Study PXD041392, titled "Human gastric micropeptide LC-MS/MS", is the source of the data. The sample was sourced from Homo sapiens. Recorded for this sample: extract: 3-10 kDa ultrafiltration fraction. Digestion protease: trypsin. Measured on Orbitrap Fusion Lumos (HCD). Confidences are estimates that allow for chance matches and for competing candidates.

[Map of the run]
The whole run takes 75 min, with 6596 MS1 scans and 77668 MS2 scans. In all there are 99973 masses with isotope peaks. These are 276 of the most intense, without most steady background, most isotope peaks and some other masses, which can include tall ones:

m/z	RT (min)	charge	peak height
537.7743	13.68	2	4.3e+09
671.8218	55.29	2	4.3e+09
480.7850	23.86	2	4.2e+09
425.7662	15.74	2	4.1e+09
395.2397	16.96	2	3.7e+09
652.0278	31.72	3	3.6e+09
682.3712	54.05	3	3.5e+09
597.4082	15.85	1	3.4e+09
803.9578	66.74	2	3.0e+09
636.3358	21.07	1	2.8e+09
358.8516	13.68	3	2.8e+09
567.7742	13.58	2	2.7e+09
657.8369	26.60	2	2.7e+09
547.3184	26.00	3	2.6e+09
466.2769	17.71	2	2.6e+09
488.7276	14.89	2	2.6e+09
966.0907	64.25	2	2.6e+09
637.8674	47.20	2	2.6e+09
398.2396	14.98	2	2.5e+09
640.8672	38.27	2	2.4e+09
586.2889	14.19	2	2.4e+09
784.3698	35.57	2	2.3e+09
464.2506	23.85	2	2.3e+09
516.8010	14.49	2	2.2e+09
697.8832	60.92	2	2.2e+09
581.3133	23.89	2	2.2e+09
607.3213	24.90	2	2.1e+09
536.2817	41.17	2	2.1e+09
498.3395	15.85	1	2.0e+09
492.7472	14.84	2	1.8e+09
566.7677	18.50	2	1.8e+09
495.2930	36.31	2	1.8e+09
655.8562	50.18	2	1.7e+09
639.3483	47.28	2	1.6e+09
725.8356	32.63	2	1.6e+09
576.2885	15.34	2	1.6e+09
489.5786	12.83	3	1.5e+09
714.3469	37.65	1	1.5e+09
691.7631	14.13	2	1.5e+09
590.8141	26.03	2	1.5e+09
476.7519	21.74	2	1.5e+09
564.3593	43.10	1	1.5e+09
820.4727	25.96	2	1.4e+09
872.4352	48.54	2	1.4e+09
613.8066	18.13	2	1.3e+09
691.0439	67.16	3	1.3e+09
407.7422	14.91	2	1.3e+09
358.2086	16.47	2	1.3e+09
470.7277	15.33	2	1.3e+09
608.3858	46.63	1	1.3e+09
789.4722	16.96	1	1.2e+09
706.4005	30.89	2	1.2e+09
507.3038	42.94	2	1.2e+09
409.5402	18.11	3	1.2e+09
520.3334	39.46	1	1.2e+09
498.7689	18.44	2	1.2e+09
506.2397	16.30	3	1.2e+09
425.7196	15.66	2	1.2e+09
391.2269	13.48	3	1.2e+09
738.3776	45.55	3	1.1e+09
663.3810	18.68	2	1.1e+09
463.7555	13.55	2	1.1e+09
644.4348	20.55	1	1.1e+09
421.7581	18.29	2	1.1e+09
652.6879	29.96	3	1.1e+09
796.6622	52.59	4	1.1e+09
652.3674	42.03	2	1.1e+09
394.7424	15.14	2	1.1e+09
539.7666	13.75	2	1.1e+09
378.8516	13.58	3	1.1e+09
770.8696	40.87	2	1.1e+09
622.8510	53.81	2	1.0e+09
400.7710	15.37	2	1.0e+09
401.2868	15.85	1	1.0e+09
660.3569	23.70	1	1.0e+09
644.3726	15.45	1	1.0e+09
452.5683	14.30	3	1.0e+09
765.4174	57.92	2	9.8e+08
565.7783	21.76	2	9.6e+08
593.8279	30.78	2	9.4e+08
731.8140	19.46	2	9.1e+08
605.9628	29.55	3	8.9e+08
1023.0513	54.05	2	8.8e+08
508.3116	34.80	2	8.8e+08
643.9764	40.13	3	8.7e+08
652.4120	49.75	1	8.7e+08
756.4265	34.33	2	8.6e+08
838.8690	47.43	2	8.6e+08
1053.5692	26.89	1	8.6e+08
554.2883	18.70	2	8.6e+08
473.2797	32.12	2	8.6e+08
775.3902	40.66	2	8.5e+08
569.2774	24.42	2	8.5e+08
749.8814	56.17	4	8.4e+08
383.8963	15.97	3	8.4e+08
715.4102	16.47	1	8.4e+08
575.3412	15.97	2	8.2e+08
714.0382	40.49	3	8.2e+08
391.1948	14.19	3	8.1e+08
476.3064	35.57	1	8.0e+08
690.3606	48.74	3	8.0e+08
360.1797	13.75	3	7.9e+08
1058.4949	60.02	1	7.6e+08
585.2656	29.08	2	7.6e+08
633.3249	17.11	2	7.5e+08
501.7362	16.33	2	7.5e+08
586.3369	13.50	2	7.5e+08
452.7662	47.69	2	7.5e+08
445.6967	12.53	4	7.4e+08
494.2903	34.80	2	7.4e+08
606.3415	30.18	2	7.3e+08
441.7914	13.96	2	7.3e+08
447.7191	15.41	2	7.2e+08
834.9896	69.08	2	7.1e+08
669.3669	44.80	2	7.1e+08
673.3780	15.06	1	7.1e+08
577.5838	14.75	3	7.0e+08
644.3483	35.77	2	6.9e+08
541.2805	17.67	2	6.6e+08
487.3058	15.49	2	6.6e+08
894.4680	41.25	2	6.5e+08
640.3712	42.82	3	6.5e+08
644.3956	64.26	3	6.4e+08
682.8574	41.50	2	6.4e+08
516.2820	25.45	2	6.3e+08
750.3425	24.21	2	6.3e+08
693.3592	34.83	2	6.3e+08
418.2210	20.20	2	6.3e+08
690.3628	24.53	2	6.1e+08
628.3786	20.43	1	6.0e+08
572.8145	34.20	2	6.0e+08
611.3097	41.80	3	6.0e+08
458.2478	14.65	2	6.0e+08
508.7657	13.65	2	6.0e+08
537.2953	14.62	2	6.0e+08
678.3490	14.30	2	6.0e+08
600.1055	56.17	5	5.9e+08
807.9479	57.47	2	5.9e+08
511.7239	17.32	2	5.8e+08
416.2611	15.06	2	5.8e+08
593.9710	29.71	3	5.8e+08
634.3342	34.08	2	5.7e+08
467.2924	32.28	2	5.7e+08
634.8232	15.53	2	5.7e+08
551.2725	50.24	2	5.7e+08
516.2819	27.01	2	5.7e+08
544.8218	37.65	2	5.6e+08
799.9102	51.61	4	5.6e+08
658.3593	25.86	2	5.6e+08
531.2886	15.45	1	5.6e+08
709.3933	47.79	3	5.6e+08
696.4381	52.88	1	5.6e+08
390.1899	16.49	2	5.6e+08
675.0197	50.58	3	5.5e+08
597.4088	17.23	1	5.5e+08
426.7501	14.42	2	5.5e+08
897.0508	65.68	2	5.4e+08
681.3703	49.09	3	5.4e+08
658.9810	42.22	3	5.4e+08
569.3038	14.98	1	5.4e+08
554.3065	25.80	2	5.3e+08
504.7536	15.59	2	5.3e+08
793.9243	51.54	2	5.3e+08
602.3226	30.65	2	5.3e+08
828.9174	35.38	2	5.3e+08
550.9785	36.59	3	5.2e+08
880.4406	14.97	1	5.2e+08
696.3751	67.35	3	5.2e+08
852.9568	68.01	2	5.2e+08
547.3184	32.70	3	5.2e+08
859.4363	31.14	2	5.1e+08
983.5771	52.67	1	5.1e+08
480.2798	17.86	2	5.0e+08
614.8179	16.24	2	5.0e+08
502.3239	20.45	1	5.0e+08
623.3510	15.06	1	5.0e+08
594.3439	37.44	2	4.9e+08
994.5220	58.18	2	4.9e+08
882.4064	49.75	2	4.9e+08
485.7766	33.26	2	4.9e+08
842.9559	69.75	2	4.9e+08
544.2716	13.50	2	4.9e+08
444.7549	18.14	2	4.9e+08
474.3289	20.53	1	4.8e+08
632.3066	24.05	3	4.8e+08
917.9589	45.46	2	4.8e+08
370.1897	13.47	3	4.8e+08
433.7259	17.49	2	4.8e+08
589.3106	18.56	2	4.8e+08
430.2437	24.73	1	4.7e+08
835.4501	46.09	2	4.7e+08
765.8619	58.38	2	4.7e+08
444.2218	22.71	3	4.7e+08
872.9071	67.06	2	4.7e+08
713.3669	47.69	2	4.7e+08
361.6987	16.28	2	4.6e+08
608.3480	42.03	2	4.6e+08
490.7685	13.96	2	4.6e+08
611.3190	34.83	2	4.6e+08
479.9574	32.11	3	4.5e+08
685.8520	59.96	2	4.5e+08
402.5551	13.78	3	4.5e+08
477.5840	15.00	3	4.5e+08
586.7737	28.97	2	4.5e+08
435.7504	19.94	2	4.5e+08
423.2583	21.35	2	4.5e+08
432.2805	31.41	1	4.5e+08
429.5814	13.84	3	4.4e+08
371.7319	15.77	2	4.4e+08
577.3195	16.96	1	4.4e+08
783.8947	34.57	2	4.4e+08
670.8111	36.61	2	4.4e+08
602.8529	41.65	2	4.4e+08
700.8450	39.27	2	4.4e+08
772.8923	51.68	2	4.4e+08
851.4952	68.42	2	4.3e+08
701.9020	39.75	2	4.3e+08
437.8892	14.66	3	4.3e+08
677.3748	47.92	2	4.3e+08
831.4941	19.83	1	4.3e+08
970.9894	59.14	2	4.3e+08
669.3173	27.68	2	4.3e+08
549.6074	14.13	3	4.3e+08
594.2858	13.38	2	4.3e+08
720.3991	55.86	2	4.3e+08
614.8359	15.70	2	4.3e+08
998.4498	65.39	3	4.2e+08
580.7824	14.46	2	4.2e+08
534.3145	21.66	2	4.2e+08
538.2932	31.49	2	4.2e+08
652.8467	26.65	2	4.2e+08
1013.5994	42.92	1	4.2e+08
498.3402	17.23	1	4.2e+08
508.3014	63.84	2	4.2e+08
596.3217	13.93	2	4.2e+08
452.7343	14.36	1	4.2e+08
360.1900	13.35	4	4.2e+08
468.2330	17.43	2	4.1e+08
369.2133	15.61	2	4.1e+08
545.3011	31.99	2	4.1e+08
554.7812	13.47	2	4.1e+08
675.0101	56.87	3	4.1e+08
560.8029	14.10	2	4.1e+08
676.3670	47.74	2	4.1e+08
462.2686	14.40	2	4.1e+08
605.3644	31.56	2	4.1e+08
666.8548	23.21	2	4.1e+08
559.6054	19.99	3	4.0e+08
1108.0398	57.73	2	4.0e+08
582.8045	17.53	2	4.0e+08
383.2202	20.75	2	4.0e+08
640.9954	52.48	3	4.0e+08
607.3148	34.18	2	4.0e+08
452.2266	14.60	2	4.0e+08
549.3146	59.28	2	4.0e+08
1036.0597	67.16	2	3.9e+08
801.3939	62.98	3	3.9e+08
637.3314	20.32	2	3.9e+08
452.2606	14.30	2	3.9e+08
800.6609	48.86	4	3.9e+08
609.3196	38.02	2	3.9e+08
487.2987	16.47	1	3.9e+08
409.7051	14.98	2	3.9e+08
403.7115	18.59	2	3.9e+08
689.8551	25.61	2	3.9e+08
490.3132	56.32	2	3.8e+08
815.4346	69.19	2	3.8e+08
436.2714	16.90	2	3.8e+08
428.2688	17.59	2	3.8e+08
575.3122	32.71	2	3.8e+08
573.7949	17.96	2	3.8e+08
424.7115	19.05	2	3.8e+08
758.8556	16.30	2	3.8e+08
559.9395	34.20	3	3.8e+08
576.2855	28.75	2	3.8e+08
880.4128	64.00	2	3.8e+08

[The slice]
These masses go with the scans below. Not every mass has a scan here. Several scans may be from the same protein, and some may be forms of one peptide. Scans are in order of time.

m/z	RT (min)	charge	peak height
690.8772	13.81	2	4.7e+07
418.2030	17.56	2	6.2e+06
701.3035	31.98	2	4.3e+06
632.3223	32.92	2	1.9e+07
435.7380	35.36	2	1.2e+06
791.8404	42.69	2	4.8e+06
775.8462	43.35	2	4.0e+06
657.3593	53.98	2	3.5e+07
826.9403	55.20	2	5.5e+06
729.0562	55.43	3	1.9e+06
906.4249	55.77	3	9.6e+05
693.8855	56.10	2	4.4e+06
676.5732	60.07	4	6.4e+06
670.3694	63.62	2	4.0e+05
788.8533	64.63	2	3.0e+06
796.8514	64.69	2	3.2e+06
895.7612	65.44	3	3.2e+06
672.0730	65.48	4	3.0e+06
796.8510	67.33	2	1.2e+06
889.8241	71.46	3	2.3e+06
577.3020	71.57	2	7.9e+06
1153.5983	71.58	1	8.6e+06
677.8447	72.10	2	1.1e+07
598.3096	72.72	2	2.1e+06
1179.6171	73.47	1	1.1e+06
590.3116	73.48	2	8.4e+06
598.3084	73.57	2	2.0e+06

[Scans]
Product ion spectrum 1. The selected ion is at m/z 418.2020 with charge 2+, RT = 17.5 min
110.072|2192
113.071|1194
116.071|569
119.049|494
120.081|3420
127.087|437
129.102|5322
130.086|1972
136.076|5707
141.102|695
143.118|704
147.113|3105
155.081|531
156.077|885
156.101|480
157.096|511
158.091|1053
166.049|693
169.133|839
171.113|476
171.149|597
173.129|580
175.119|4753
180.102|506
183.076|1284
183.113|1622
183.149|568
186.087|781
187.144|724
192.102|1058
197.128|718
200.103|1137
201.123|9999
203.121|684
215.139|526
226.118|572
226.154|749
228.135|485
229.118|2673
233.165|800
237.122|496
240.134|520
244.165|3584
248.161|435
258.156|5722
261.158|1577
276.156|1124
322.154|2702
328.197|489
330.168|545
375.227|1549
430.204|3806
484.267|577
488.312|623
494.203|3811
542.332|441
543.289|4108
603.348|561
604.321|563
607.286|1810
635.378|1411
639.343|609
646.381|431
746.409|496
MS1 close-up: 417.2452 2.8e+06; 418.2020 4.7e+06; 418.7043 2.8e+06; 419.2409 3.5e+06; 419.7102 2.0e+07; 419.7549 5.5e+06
First choice: DLIGDM(ox)R, probability 95%
Source protein: Annexin A10 (ANXA10, Q9UJ72)
Labelled peaks:
158.091 y1-NH3
175.119 y1
201.123 a2
229.118 b2
258.156 y2-CH4SO
322.154 y2
430.204 y4-CH4SO
494.203 y4
543.289 y5-CH4SO
607.286 y5

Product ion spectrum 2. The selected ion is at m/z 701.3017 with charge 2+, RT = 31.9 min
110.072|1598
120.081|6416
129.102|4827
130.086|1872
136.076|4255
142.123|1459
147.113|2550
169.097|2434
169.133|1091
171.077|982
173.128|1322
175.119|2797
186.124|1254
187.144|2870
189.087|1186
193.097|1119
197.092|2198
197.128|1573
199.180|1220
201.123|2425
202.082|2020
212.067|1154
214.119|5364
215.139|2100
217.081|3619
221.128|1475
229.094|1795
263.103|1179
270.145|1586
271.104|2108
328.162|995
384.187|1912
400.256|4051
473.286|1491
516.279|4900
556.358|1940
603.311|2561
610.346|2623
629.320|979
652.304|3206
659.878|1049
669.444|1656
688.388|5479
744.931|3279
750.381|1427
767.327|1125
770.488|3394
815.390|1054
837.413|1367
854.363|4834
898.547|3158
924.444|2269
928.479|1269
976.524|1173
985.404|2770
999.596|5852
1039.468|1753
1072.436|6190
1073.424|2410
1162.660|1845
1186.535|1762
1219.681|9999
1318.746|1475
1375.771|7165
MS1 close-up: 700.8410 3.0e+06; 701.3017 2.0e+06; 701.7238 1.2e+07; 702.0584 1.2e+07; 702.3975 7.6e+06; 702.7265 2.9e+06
First choice: TDISMSDFENSR, probability 99%
Source protein: Polymeric immunoglobulin receptor (PIGR, P01833)
Labelled peaks:
120.081 imm F
175.119 y1
189.087 a2
217.081 b2
652.304 y5
767.327 y6
854.363 y7
985.404 y8
1072.436 y9
Likely interfering peptide: VNNSSLIGVGYTQTLRPGVK [z=3] - y1 147.113, b2 214.119, b3 328.162, y4 400.256, y5 556.358, y6 669.444, y7 770.488, y8 898.547, y9 999.596, y10 1162.660, y11 1219.681, y12 1318.746, y13 1375.771

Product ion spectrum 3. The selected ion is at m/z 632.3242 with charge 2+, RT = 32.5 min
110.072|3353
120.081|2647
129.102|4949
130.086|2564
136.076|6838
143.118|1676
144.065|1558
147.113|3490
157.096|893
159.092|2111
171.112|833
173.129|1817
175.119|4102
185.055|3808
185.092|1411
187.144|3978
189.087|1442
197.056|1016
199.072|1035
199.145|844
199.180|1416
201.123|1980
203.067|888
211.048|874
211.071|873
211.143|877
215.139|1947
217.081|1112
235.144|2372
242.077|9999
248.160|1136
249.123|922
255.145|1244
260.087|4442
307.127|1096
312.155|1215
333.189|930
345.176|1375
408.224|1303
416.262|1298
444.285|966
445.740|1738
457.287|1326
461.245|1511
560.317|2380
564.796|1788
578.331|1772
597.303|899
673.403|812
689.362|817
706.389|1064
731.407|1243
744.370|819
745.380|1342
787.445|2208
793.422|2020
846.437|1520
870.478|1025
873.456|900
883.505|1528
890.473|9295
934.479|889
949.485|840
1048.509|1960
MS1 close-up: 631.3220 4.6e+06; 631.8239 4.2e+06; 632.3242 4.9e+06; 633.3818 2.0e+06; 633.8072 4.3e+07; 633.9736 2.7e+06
First choice: DTLM(ox)NLVQGTR, probability 90%
Source protein: Annexin A10 (ANXA10, Q9UJ72)
Labelled peaks:
175.119 y1
189.087 a2
199.072 b2-H2O
217.081 b2
312.155 b3-H2O
333.189 y3
461.245 y4
560.317 y5
673.403 y6
787.445 y7
870.478 y8-CH4SO
934.479 y8
Likely interfering peptide: DSGLPSQGLNFK [z=2] - y1 147.113, b2 203.067, b3 260.087, y3 408.224, y5 578.331, y6 706.389, y7 793.422, y8 890.473

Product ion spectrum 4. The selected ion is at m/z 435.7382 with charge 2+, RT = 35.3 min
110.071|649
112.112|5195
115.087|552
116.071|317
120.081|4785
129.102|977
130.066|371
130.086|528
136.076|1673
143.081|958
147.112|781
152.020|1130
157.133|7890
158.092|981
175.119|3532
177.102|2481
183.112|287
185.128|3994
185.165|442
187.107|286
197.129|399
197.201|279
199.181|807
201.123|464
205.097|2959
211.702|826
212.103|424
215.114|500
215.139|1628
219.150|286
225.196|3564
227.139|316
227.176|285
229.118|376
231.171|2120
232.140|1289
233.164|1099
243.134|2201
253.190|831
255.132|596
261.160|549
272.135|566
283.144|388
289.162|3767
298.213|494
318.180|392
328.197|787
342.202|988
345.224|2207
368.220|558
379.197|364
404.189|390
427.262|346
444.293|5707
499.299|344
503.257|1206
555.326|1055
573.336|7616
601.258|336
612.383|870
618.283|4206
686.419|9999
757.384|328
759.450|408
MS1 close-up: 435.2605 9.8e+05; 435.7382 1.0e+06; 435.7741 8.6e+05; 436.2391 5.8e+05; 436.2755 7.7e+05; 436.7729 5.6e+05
First choice: unidentified

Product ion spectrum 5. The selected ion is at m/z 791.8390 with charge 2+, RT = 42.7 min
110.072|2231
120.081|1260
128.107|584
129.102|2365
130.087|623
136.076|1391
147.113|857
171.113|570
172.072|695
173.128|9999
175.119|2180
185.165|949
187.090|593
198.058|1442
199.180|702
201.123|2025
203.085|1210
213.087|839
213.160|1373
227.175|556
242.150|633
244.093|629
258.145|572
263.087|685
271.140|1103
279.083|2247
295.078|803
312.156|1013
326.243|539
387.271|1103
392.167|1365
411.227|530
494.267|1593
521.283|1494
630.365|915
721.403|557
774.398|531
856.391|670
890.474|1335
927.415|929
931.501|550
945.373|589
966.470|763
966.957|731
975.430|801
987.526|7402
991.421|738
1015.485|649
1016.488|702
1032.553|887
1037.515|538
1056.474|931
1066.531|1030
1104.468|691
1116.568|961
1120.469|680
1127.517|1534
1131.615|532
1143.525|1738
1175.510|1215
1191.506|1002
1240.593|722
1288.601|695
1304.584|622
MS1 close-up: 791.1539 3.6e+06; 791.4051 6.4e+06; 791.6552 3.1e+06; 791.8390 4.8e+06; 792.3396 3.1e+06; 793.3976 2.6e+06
First choice: MM(ox)IAEAYQSM(ox)YGR, probability 45%; or M(ox)MIAEAYQSM(ox)YGR, probability 45%
Source protein: Annexin A10 (ANXA10, Q9UJ72)
Labelled peaks for the leading candidate:
136.076 imm Y
175.119 y1
279.083 b2
392.167 b3
856.391 y7-CH4SO
991.421 y8
1056.474 y9-CH4SO
1120.469 y9
1191.506 y10
1240.593 y11-CH4SO
1304.584 y11

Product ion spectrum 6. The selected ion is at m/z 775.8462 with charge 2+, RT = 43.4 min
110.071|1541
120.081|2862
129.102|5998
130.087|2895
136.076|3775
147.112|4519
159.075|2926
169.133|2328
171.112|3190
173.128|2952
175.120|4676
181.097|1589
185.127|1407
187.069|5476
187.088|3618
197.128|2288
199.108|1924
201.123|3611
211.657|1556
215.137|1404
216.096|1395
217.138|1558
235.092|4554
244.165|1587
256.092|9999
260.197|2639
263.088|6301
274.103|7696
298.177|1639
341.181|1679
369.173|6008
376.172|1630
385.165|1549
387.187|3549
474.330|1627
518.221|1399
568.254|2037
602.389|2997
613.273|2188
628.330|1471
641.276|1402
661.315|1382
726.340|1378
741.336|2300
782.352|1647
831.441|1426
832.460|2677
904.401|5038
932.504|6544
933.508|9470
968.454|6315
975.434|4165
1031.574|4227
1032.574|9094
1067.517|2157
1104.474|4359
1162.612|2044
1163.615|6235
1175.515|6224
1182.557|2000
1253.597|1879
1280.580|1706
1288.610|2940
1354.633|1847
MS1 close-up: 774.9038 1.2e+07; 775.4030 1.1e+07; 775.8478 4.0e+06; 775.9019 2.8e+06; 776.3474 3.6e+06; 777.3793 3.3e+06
First choice: MMIAEAYQSMYGR, probability 99%
Source protein: Annexin A10 (ANXA10, Q9UJ72)
Labelled peaks:
136.076 imm Y
175.120 y1
235.092 a2
263.088 b2
376.172 b3
613.273 y5
741.336 y6
904.401 y7
975.434 y8
1104.474 y9
1175.515 y10
1288.610 y11

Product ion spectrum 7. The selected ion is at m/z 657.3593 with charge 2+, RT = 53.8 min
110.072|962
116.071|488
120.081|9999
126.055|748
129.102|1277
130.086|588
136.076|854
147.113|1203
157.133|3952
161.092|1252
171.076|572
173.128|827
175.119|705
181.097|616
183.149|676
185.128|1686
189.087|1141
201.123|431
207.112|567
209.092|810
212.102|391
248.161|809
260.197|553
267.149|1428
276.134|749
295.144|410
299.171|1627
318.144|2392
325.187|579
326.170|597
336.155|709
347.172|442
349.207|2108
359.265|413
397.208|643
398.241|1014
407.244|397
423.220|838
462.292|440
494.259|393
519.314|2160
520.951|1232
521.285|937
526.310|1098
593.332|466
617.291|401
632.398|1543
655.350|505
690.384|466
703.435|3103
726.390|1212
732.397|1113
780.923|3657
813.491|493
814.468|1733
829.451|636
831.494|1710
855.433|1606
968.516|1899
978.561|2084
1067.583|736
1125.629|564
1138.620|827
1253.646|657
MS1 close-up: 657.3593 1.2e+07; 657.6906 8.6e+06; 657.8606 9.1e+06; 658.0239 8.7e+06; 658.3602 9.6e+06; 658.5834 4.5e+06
First choice: TSFFQALGITTK, probability 99%
Source protein: Large ribosomal subunit protein uL10 (RPLP0, P05388) (or a close relative)
Labelled peaks:
120.081 imm F
129.102 y1-H2O
130.086 y1-NH3
147.113 y1
161.092 a2
171.076 b2-H2O
189.087 b2
248.161 y2
267.149 internal FF-CO
276.134 internal FQ
295.144 internal FF
318.144 b3-H2O
336.155 b3
347.172 internal FQA
349.207 y3
407.244 y8-H2O²⁺
462.292 y4
519.314 y5
632.398 y6
703.435 y7
814.468 y8-NH3
831.494 y8
978.561 y9
1125.629 y10
Likely interfering peptide: AIEPPPLDAVIEAEHTLR [z=3] - y1 175.119, b2 185.128, y4 526.310, y5 655.350, y6 726.390, y7 855.433, y8 968.516, y9 1067.583, y10 1138.620, y11 1253.646

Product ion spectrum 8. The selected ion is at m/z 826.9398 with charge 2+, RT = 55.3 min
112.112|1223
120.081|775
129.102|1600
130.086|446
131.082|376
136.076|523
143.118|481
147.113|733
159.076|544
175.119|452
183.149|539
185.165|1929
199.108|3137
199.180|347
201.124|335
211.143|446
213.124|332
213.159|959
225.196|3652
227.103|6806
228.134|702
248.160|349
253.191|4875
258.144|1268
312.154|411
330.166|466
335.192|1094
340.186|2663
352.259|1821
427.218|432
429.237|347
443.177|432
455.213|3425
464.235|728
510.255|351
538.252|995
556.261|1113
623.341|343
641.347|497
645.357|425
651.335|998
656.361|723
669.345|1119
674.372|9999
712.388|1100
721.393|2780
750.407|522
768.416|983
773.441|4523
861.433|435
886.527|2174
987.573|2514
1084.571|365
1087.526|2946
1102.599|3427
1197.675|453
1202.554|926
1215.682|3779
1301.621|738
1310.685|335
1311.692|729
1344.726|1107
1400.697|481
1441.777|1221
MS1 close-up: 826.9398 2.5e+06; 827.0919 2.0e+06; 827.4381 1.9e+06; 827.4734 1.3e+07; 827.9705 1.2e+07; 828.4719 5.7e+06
First choice: (+26)-LLVVDPETDEQLQK, probability 85%; or another sequence or form, probability 15%
Source protein: Na(+)/H(+) exchange regulatory cofactor NHE-RF1 (NHERF1, O14745)
Labelled peaks:
112.112 a1
129.102 y1-H2O
130.086 y1-NH3
147.113 y1
225.196 a2
253.191 b2
258.144 y2-NH3
312.154 internal VDP
352.259 b3
443.177 internal DPET
645.357 y5
861.433 y7
1087.526 y9
1202.554 y10
1301.621 y11
1400.697 y12

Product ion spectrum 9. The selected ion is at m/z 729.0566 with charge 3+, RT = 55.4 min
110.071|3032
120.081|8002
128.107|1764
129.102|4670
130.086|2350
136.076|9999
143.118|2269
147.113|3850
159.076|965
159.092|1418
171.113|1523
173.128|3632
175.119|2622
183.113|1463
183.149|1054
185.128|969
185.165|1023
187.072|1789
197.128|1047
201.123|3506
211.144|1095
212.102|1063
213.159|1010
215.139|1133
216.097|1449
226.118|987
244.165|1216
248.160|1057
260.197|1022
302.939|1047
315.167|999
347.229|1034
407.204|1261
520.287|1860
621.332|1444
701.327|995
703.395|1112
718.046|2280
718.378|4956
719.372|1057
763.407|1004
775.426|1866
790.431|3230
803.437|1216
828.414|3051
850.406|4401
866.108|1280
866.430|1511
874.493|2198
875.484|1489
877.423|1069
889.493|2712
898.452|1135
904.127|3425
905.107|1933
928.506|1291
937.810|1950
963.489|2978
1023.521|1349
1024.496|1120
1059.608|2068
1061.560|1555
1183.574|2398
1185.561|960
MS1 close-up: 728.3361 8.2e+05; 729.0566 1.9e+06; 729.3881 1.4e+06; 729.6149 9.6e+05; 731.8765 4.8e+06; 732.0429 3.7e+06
First choice: (+26)-VGSHITGGDIYGIVSENSLIK, probability 80%; or another sequence or form, probability 20%
Source protein: V-type proton ATPase catalytic subunit A (ATP6V1A, P38606), if the peptide is right
Labelled peaks:
110.071 imm H
129.102 y1-H2O
130.086 y1-NH3
136.076 imm Y
147.113 y1
183.113 b2
216.097 internal TGG
260.197 y2
315.167 internal NSL
407.204 b4
520.287 b5
621.332 b6
703.395 y6
790.431 y7
850.406 b9
889.493 y8
963.489 b10
1059.608 y10
1183.574 b12

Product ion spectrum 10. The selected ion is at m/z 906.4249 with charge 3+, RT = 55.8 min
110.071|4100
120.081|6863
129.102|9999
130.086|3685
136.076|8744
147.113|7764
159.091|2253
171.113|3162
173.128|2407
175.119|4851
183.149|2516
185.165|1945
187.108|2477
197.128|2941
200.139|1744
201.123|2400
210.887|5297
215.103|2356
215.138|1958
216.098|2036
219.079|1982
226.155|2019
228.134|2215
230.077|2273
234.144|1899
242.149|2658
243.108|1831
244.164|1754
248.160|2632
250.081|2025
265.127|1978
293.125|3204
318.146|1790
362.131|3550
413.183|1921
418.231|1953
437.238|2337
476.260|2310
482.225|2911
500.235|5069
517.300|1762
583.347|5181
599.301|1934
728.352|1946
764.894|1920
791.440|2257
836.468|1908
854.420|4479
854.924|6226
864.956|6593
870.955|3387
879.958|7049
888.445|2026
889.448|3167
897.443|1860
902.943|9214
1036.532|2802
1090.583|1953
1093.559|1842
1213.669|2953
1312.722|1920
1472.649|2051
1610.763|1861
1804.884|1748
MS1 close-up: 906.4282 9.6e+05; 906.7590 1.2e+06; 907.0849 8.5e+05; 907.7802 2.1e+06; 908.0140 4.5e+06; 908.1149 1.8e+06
First choice: DVM(ox)AGLM(ox)YPPPLYDAHELWHAMK, probability 90%
Source protein: Annexin A10 (ANXA10, Q9UJ72)
Labelled peaks:
110.071 imm H
129.102 y1-H2O
130.086 y1-NH3
136.076 imm Y
147.113 y1
159.091 imm W
187.108 a2
215.103 b2
242.149 internal AGL
318.146 internal VM(ox)A
854.420 y14²⁺
854.924 y14²⁺+i
902.943 y15²⁺
1610.763 y13
1804.884 y15

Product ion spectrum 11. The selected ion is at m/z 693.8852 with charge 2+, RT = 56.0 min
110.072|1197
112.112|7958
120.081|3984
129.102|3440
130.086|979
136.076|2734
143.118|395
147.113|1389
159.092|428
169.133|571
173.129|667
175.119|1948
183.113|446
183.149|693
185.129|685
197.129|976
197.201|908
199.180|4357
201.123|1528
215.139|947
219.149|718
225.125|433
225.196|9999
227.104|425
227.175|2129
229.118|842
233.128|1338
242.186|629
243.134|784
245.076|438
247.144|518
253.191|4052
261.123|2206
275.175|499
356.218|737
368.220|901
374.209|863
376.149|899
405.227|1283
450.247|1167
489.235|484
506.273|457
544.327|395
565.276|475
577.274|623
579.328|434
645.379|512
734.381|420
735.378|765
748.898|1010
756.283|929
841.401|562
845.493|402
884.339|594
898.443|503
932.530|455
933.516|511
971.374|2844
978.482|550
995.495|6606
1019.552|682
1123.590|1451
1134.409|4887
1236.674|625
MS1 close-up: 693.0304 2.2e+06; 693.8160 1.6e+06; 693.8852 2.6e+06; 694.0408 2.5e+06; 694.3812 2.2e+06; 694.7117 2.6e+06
First choice: (+26)-LLDSSTVTHLFK, probability 65%; or another sequence or form, probability 35%
Source protein: Proteasome subunit alpha type-6 (PSMA6, P60900), if the peptide is right
Labelled peaks:
110.072 imm H
112.112 a1
120.081 imm F
129.102 y1-H2O
130.086 y1-NH3
147.113 y1
225.196 a2
253.191 b2
368.220 b3
544.327 y4
645.379 y5
845.493 y7
932.530 y8
1019.552 y9

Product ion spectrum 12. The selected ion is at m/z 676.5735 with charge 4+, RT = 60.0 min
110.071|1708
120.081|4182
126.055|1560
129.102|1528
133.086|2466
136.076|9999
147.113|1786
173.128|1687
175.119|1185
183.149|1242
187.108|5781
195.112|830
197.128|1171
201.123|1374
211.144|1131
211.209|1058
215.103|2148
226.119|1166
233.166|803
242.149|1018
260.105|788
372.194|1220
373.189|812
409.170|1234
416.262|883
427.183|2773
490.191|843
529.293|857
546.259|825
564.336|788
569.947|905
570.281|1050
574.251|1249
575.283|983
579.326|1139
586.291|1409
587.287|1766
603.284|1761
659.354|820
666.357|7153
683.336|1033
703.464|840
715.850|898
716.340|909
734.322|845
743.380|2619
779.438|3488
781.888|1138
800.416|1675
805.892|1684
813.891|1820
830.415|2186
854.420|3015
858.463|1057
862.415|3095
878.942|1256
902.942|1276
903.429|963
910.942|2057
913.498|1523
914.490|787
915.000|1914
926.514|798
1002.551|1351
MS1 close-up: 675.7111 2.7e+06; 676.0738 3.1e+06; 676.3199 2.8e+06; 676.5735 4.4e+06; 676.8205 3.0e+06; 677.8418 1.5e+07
First choice: DVM(ox)AGLMYPPPLYDAHELWHAMK selected as M+2, probability 55%; or DVMAGLM(ox)YPPPLYDAHELWHAMK selected as M+2, probability 25%; or DVMAGLMYPPPLYDAHELWHAM(ox)K selected as M+2, probability 5%
Source protein: Annexin A10 (ANXA10, Q9UJ72)
Labelled peaks for the leading candidate:
110.071 imm H
129.102 y1-H2O
136.076 imm Y
147.113 y1
187.108 a2
215.103 b2
242.149 internal AGL
373.189 internal AGLM
569.947 y14³⁺
570.281 y14³⁺+i
575.283 a6
586.291 internal PPLYD
603.284 b6
683.336 internal PPPLYD
734.322 b7
805.892 y13²⁺
854.420 y14²⁺
902.942 y15²⁺

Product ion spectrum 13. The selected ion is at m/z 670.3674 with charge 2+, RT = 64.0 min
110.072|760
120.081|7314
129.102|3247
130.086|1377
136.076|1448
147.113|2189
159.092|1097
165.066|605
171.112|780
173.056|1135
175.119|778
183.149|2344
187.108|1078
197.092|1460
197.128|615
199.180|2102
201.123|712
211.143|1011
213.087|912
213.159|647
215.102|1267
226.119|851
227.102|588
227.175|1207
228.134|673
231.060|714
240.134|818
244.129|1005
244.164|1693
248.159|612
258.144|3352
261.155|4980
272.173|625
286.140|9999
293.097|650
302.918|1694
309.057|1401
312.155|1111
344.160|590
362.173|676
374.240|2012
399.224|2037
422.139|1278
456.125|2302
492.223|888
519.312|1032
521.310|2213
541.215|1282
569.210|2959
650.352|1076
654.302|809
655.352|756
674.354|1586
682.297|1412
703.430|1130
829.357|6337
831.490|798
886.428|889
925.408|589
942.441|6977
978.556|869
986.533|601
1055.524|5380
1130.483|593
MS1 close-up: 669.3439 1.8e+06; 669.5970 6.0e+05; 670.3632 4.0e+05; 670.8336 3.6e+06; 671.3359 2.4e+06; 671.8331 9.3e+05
Relative to scan 7, this peptide measures about 26.02 Da heavier. The peaks in common include scan 7's y1, y2, y5, y7, y8 and y9. Moved by the same mass: scan 7's b2 to 215.102, b3 to 362.173.
First choice: (+26)-TSFFQALGITTK, probability 70%; or another sequence or form, probability 30%
Source protein: Large ribosomal subunit protein uL10 (RPLP0, P05388) (or a close relative), if the peptide is right
Labelled peaks:
120.081 imm F
129.102 y1-H2O
130.086 y1-NH3
147.113 y1
187.108 a2
197.092 b2-H2O
215.102 b2
248.159 y2
344.160 b3-H2O
362.173 b3
519.312 y5
703.430 y7
831.490 y8
978.556 y9

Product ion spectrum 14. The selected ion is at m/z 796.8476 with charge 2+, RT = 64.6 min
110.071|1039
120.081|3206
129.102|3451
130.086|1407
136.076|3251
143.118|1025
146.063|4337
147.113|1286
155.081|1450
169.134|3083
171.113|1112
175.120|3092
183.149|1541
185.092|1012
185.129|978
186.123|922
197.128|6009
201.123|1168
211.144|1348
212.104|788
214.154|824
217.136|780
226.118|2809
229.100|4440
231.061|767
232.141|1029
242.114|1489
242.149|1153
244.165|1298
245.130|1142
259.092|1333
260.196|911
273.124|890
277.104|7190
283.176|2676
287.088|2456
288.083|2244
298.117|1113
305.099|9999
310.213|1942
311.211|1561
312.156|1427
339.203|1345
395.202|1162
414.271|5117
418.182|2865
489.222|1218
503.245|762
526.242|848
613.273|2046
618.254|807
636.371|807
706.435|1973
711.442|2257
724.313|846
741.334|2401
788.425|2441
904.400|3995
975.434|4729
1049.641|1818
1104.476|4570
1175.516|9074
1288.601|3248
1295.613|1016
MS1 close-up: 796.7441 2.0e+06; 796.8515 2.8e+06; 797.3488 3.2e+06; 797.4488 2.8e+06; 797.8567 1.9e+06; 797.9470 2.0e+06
Against scan 6, the neutral mass is about 42.00 Da heavier. Recurring here: scan 6's y1, y5, y6, y7, y8, y9, y10 and y11. Moved by the same mass: that scan's b2 to 305.099, b3 to 418.182.
First choice: (+26)-MM(ox)IAEAYQSMYGR, probability 70%; or (+26)-M(ox)MIAEAYQSMYGR, probability 15%; or another sequence or form, probability 15%
Source protein: Annexin A10 (ANXA10, Q9UJ72)
Labelled peaks for the leading candidate:
136.076 imm Y
175.120 y1
185.129 internal IA
232.141 y2
277.104 a2
287.088 b2-H2O
305.099 b2
395.202 y3
418.182 b3
489.222 b4
526.242 y4
613.273 y5
618.254 b5
724.313 y6-NH3
741.334 y6
904.400 y7
975.434 y8
1104.476 y9
1175.516 y10
1288.601 y11

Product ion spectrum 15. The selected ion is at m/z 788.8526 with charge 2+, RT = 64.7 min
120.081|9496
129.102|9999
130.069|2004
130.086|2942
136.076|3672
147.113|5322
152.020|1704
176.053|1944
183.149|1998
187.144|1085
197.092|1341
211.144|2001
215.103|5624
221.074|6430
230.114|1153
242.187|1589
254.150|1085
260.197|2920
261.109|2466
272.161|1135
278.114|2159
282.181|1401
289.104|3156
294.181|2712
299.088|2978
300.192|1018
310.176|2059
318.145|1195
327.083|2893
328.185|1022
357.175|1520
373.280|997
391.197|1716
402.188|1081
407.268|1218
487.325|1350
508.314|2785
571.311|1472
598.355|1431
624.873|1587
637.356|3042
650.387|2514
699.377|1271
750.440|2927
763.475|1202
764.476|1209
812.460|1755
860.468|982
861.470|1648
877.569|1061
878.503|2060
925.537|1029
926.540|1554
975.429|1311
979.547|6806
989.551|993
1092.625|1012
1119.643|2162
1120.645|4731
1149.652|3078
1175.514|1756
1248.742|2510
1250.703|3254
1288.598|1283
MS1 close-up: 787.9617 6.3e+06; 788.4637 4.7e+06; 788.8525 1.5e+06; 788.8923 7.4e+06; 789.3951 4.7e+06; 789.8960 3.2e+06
First choice: no peptide assigned

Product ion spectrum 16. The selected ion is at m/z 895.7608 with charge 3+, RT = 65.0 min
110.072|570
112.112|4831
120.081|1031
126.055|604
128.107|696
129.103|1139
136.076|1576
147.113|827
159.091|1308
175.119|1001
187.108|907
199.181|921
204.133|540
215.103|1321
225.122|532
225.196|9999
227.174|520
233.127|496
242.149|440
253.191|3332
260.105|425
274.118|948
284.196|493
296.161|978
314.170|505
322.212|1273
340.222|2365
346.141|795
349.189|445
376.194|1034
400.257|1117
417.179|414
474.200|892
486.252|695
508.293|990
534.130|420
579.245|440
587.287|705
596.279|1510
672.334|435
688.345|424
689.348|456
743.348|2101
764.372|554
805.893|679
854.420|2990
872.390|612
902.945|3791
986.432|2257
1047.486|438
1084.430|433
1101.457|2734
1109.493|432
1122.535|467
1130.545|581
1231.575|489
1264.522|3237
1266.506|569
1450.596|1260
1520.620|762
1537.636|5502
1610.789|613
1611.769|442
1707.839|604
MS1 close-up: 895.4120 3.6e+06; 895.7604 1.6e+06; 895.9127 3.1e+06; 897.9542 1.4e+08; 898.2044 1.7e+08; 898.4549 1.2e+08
Compared with scan 10, this peptide measures about 31.99 Da lighter. Shared peaks include scan 10's b2, y1, y13, y14²⁺ and y15²⁺.
First choice: DVMAGLMYPPPLYDAHELWHAMK, probability 99%
Source protein: Annexin A10 (ANXA10, Q9UJ72)
Labelled peaks:
110.072 imm H
129.103 y1-H2O
136.076 imm Y
147.113 y1
159.091 imm W
187.108 a2
215.103 b2
242.149 internal AGL
260.105 internal MAG
346.141 b3
349.189 y3
417.179 b4
474.200 b5
486.252 y4
587.287 b6
672.334 y5
805.893 y13²⁺
854.420 y14²⁺
902.945 y15²⁺
1122.535 y9
1610.789 y13
1707.839 y14

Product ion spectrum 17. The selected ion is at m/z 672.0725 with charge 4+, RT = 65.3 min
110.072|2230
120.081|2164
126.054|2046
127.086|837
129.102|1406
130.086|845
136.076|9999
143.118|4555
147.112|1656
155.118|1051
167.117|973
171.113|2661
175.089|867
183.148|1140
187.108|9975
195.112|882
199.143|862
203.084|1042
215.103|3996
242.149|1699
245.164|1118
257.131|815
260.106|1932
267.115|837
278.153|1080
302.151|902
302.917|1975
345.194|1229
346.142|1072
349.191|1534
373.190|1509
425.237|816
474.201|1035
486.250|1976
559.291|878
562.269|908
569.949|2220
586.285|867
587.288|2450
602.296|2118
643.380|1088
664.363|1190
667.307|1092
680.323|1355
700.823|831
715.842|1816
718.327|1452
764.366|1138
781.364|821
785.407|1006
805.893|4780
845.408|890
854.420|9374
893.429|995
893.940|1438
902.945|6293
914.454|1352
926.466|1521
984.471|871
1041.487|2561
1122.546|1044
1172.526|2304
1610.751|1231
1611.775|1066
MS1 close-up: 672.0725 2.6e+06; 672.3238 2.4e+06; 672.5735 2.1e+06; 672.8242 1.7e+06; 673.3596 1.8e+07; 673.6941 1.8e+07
The same neutral mass as scan 16, at another charge and at about the same time. Recurring here: scan 16's b6, y1, y3, y4, y9, y13²⁺, y14²⁺ and y15²⁺.
First choice: DVMAGLMYPPPLYDAHELWHAMK, probability 99%
Source protein: Annexin A10 (ANXA10, Q9UJ72)
Labelled peaks:
110.072 imm H
129.102 y1-H2O
130.086 y1-NH3
136.076 imm Y
143.118 internal GL-CO
147.112 y1
167.117 internal PP-CO
171.113 internal GL
175.089 internal MA-CO
187.108 a2
195.112 internal PP
203.084 internal MA
215.103 b2
242.149 internal AGL
260.106 internal MAG
278.153 y2
302.151 internal VMA
346.142 b3
349.191 y3
373.190 internal MAGL
474.201 b5
486.250 y4
559.291 a6
569.949 y14³⁺
586.285 internal PPLYD
587.288 b6
602.296 y15³⁺
700.823 y11²⁺
718.327 b7
785.407 y6
805.893 y13²⁺
845.408 y14-H2O²⁺
854.420 y14²⁺
893.940 y15-H2O²⁺
902.945 y15²⁺
914.454 y7
984.471 y16²⁺
1041.487 y17-NH3²⁺
1122.546 y9

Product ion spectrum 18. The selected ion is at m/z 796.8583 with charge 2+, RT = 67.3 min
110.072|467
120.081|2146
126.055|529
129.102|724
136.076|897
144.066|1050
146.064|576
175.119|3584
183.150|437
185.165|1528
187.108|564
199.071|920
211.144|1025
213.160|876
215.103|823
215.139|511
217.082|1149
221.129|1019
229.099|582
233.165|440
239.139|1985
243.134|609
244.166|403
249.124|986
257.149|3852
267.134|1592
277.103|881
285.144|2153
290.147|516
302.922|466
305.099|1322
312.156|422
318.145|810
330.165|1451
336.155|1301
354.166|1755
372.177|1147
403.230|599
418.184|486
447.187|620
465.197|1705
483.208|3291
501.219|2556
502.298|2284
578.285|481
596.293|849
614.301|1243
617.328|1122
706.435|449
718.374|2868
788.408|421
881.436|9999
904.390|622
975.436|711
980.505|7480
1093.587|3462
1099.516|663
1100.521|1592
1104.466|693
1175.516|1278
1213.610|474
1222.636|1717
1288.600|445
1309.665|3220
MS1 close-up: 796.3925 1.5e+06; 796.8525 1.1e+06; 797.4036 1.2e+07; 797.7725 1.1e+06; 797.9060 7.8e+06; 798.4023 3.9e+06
First choice: (ac)-MMIAEAYQSMYGR, probability 35%; or another sequence or form, probability 65%
Source protein: Annexin A10 (ANXA10, Q9UJ72), if the peptide is right
Labelled peaks:
136.076 imm Y
146.064 a1
175.119 y1
277.103 a2
305.099 b2
418.184 b3
975.436 y8
1175.516 y10
1288.600 y11

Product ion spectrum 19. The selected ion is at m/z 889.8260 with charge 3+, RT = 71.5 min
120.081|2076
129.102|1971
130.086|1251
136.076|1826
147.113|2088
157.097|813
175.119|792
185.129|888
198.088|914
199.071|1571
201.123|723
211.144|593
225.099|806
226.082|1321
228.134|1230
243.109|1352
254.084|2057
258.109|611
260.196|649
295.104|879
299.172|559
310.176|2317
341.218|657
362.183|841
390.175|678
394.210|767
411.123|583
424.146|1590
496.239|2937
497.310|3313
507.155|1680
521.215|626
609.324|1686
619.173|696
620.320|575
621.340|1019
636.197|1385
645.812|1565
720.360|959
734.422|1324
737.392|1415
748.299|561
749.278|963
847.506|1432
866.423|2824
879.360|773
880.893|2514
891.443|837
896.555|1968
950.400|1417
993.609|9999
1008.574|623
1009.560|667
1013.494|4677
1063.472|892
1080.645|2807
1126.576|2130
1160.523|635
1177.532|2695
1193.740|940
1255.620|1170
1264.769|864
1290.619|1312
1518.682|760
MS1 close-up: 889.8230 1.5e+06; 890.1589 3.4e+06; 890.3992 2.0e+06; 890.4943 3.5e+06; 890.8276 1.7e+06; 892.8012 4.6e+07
First choice: GFGGAMTDAAALNILALSPPAQNLLLK, probability 99%
Source protein: Lysosomal acid glucosylceramidase (GBA1, P04062)
Labelled peaks:
120.081 imm F
129.102 y1-H2O
130.086 y1-NH3
147.113 y1
258.109 internal DAA
260.196 y2
299.172 internal ALN
341.218 internal LNI
362.183 a5
390.175 b5
394.210 internal PPAQ
497.310 y9²⁺
521.215 b6
621.340 internal PPAQNL
879.360 b10
896.555 y8
950.400 b11
993.609 y9
1063.472 b12
1080.645 y10
1160.523 b13-NH3
1177.532 b13
1193.740 y11
1264.769 y12
1290.619 b14

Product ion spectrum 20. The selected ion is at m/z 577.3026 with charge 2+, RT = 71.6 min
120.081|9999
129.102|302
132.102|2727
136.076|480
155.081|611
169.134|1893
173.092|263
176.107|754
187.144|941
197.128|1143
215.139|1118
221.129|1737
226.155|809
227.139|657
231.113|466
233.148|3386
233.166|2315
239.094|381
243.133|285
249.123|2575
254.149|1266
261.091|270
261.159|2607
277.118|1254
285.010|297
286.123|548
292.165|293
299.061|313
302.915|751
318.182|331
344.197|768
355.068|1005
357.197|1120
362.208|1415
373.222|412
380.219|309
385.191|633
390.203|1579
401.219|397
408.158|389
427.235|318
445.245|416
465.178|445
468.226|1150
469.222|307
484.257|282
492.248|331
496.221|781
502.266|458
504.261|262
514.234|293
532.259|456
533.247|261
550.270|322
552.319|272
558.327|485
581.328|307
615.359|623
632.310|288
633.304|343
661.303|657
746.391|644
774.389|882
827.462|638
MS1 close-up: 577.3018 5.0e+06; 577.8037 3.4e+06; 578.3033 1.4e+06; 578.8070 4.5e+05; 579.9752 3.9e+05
First choice: IFEMGPVFTL, probability 99%
Source protein: Cytochrome c oxidase subunit 2 (MT-CO2, P00403)
Labelled peaks:
120.081 imm F
132.102 y1
155.081 internal GP
169.134 internal PV-CO
197.128 internal PV
215.139 y2-H2O
221.129 internal FT-CO
231.113 internal FT-H2O
233.148 y2
233.166 a2
249.123 internal FT
254.149 internal GPV
261.091 internal EM
261.159 b2
277.118 internal FE
286.123 internal MGP
344.197 internal PVF
362.208 a3
380.219 y3
385.191 internal MGPV
390.203 b3
401.219 internal GPVF
408.158 internal FEM
445.245 internal PVFT
465.178 internal FEMG
558.327 y5-H2O
615.359 y6-H2O
746.391 y7-H2O
774.389 b7

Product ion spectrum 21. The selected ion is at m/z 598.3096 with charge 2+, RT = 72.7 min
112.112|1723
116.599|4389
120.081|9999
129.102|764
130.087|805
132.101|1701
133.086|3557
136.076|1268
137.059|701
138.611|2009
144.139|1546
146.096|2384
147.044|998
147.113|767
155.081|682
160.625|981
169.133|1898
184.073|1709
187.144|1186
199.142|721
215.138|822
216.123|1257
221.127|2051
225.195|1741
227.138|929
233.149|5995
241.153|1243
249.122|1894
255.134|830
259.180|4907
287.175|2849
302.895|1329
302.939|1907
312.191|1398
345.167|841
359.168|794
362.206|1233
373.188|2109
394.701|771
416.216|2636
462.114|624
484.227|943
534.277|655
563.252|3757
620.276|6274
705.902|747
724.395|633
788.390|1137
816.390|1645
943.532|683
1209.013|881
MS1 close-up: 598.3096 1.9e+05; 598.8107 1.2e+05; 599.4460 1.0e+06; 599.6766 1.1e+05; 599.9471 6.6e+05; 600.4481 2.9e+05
Against scan 20, this peptide measures about 42.01 Da heavier. Shared peaks include that scan's y1 and y2. Shifted by that mass: that scan's b7 to 816.390.
First choice: (+26)-IFEM(ox)GPVFTL, probability 90%
Source protein: Cytochrome c oxidase subunit 2 (MT-CO2, P00403)
Labelled peaks:
112.112 a1
120.081 imm F
132.101 y1
155.081 internal GP
215.138 y2-H2O
221.127 internal FT-CO
233.149 y2
249.122 internal FT
259.180 a2
287.175 b2
362.206 y3-H2O
416.216 b3
563.252 b4
620.276 b5
816.390 b7

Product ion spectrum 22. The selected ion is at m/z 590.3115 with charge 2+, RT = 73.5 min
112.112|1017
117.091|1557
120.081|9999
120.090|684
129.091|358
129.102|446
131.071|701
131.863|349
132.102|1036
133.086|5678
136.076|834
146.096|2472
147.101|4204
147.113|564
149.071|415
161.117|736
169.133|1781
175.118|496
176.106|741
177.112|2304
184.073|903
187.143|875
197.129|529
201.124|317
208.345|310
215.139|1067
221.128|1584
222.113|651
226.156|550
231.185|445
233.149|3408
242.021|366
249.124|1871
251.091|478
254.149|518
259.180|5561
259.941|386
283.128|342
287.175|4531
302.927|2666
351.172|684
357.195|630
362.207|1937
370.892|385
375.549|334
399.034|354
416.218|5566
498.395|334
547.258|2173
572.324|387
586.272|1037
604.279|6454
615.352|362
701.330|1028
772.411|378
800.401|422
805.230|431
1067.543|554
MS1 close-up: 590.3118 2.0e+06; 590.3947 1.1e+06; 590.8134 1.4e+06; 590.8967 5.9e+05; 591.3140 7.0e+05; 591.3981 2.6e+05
Against scan 21, the neutral mass is about 16.00 Da lighter. The peaks in common include scan 21's b2, b3, y1 and y2. Moved by the same mass: that scan's b4 to 547.258, b5 to 604.279, b7 to 800.401.
First choice: (+26)-IFEMGPVFTL, probability 90%
Source protein: Cytochrome c oxidase subunit 2 (MT-CO2, P00403)
Labelled peaks:
112.112 a1
120.081 imm F
132.102 y1
169.133 internal PV-CO
197.129 internal PV
215.139 y2-H2O
221.128 internal FT-CO
233.149 y2
249.124 internal FT
254.149 internal GPV
259.180 a2
287.175 b2
362.207 y3-H2O
416.218 b3
547.258 b4
586.272 b5-H2O
604.279 b5
615.352 y6-H2O
701.330 b6
772.411 a7
800.401 b7

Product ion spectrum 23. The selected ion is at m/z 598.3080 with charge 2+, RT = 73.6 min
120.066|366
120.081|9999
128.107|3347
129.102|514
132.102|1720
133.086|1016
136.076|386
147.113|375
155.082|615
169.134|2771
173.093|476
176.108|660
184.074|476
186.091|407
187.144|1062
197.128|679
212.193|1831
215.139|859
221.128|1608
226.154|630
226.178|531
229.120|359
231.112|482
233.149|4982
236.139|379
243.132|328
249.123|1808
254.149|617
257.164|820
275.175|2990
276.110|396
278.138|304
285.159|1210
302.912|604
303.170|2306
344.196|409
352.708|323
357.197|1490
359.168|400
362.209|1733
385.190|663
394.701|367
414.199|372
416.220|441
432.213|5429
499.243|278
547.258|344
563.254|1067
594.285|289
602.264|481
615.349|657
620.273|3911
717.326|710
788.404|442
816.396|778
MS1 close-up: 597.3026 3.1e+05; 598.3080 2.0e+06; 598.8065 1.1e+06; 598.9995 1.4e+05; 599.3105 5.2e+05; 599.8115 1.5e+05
Against scan 20, this peptide measures about 42.01 Da heavier. Recurring here: that scan's y1 and y2. Moved by the same mass: scan 20's b2 to 303.170, b3 to 432.213, b7 to 816.396.
First choice: (ac)-IFEMGPVFTL, probability 90%
Source protein: Cytochrome c oxidase subunit 2 (MT-CO2, P00403)
Labelled peaks:
120.081 imm F
128.107 a1
132.102 y1
155.082 internal GP
169.134 internal PV-CO
197.128 internal PV
215.139 y2-H2O
221.128 internal FT-CO
231.112 internal FT-H2O
233.149 y2
249.123 internal FT
254.149 internal GPV
275.175 a2
285.159 b2-H2O
303.170 b2
344.196 internal PVF
362.209 y3-H2O
385.190 internal MGPV
414.199 b3-H2O
432.213 b3
563.254 b4
602.264 b5-H2O
615.349 y6-H2O
620.273 b5
717.326 b6
788.404 a7
816.396 b7

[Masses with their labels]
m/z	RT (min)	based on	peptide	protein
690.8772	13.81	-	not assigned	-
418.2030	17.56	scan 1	DLIGDM(ox)R	ANXA10
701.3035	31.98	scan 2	TDISMSDFENSR	PIGR
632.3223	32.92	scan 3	DTLM(ox)NLVQGTR	ANXA10
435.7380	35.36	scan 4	not assigned	-
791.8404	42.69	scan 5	MM(ox)IAEAYQSM(ox)YGR (site uncertain)	ANXA10
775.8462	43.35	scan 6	MMIAEAYQSMYGR	ANXA10
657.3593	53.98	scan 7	TSFFQALGITTK	RPLP0 (or a close relative)
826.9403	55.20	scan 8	(+26)-LLVVDPETDEQLQK	NHERF1
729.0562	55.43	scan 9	(+26)-VGSHITGGDIYGIVSENSLIK (uncertain)	ATP6V1A, if the peptide is right
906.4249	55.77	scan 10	DVM(ox)AGLM(ox)YPPPLYDAHELWHAMK	ANXA10
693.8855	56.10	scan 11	(+26)-LLDSSTVTHLFK (uncertain)	PSMA6, if the peptide is right
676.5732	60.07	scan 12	DVM(ox)AGLMYPPPLYDAHELWHAMK selected as M+2 (site uncertain)	ANXA10
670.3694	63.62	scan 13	(+26)-TSFFQALGITTK (uncertain)	RPLP0 (or a close relative), if the peptide is right
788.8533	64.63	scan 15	not assigned	-
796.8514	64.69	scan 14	(+26)-MM(ox)IAEAYQSMYGR (site uncertain)	ANXA10
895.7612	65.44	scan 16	DVMAGLMYPPPLYDAHELWHAMK	ANXA10
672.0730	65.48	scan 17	DVMAGLMYPPPLYDAHELWHAMK	ANXA10
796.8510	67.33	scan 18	(ac)-MMIAEAYQSMYGR (only a guess)	ANXA10, if the peptide is right
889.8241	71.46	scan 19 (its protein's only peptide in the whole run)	GFGGAMTDAAALNILALSPPAQNLLLK	GBA1 (rests on one peptide)
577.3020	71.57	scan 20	IFEMGPVFTL	MT-CO2
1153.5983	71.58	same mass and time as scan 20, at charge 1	IFEMGPVFTL	MT-CO2
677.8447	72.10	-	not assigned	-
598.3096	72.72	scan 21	(+26)-IFEM(ox)GPVFTL	MT-CO2
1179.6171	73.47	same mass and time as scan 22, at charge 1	(+26)-IFEMGPVFTL	MT-CO2
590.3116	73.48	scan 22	(+26)-IFEMGPVFTL	MT-CO2
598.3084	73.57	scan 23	(ac)-IFEMGPVFTL	MT-CO2

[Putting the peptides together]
- Scans 1, 3, 5, 6, 10, 12, 14, 16 and 17: 4 peptides of Annexin A10 (ANXA10, Q9UJ72). These scans cover residues 53-72, 81-103 and 153-163 of its 324 residues. Scan 18 may belong here too.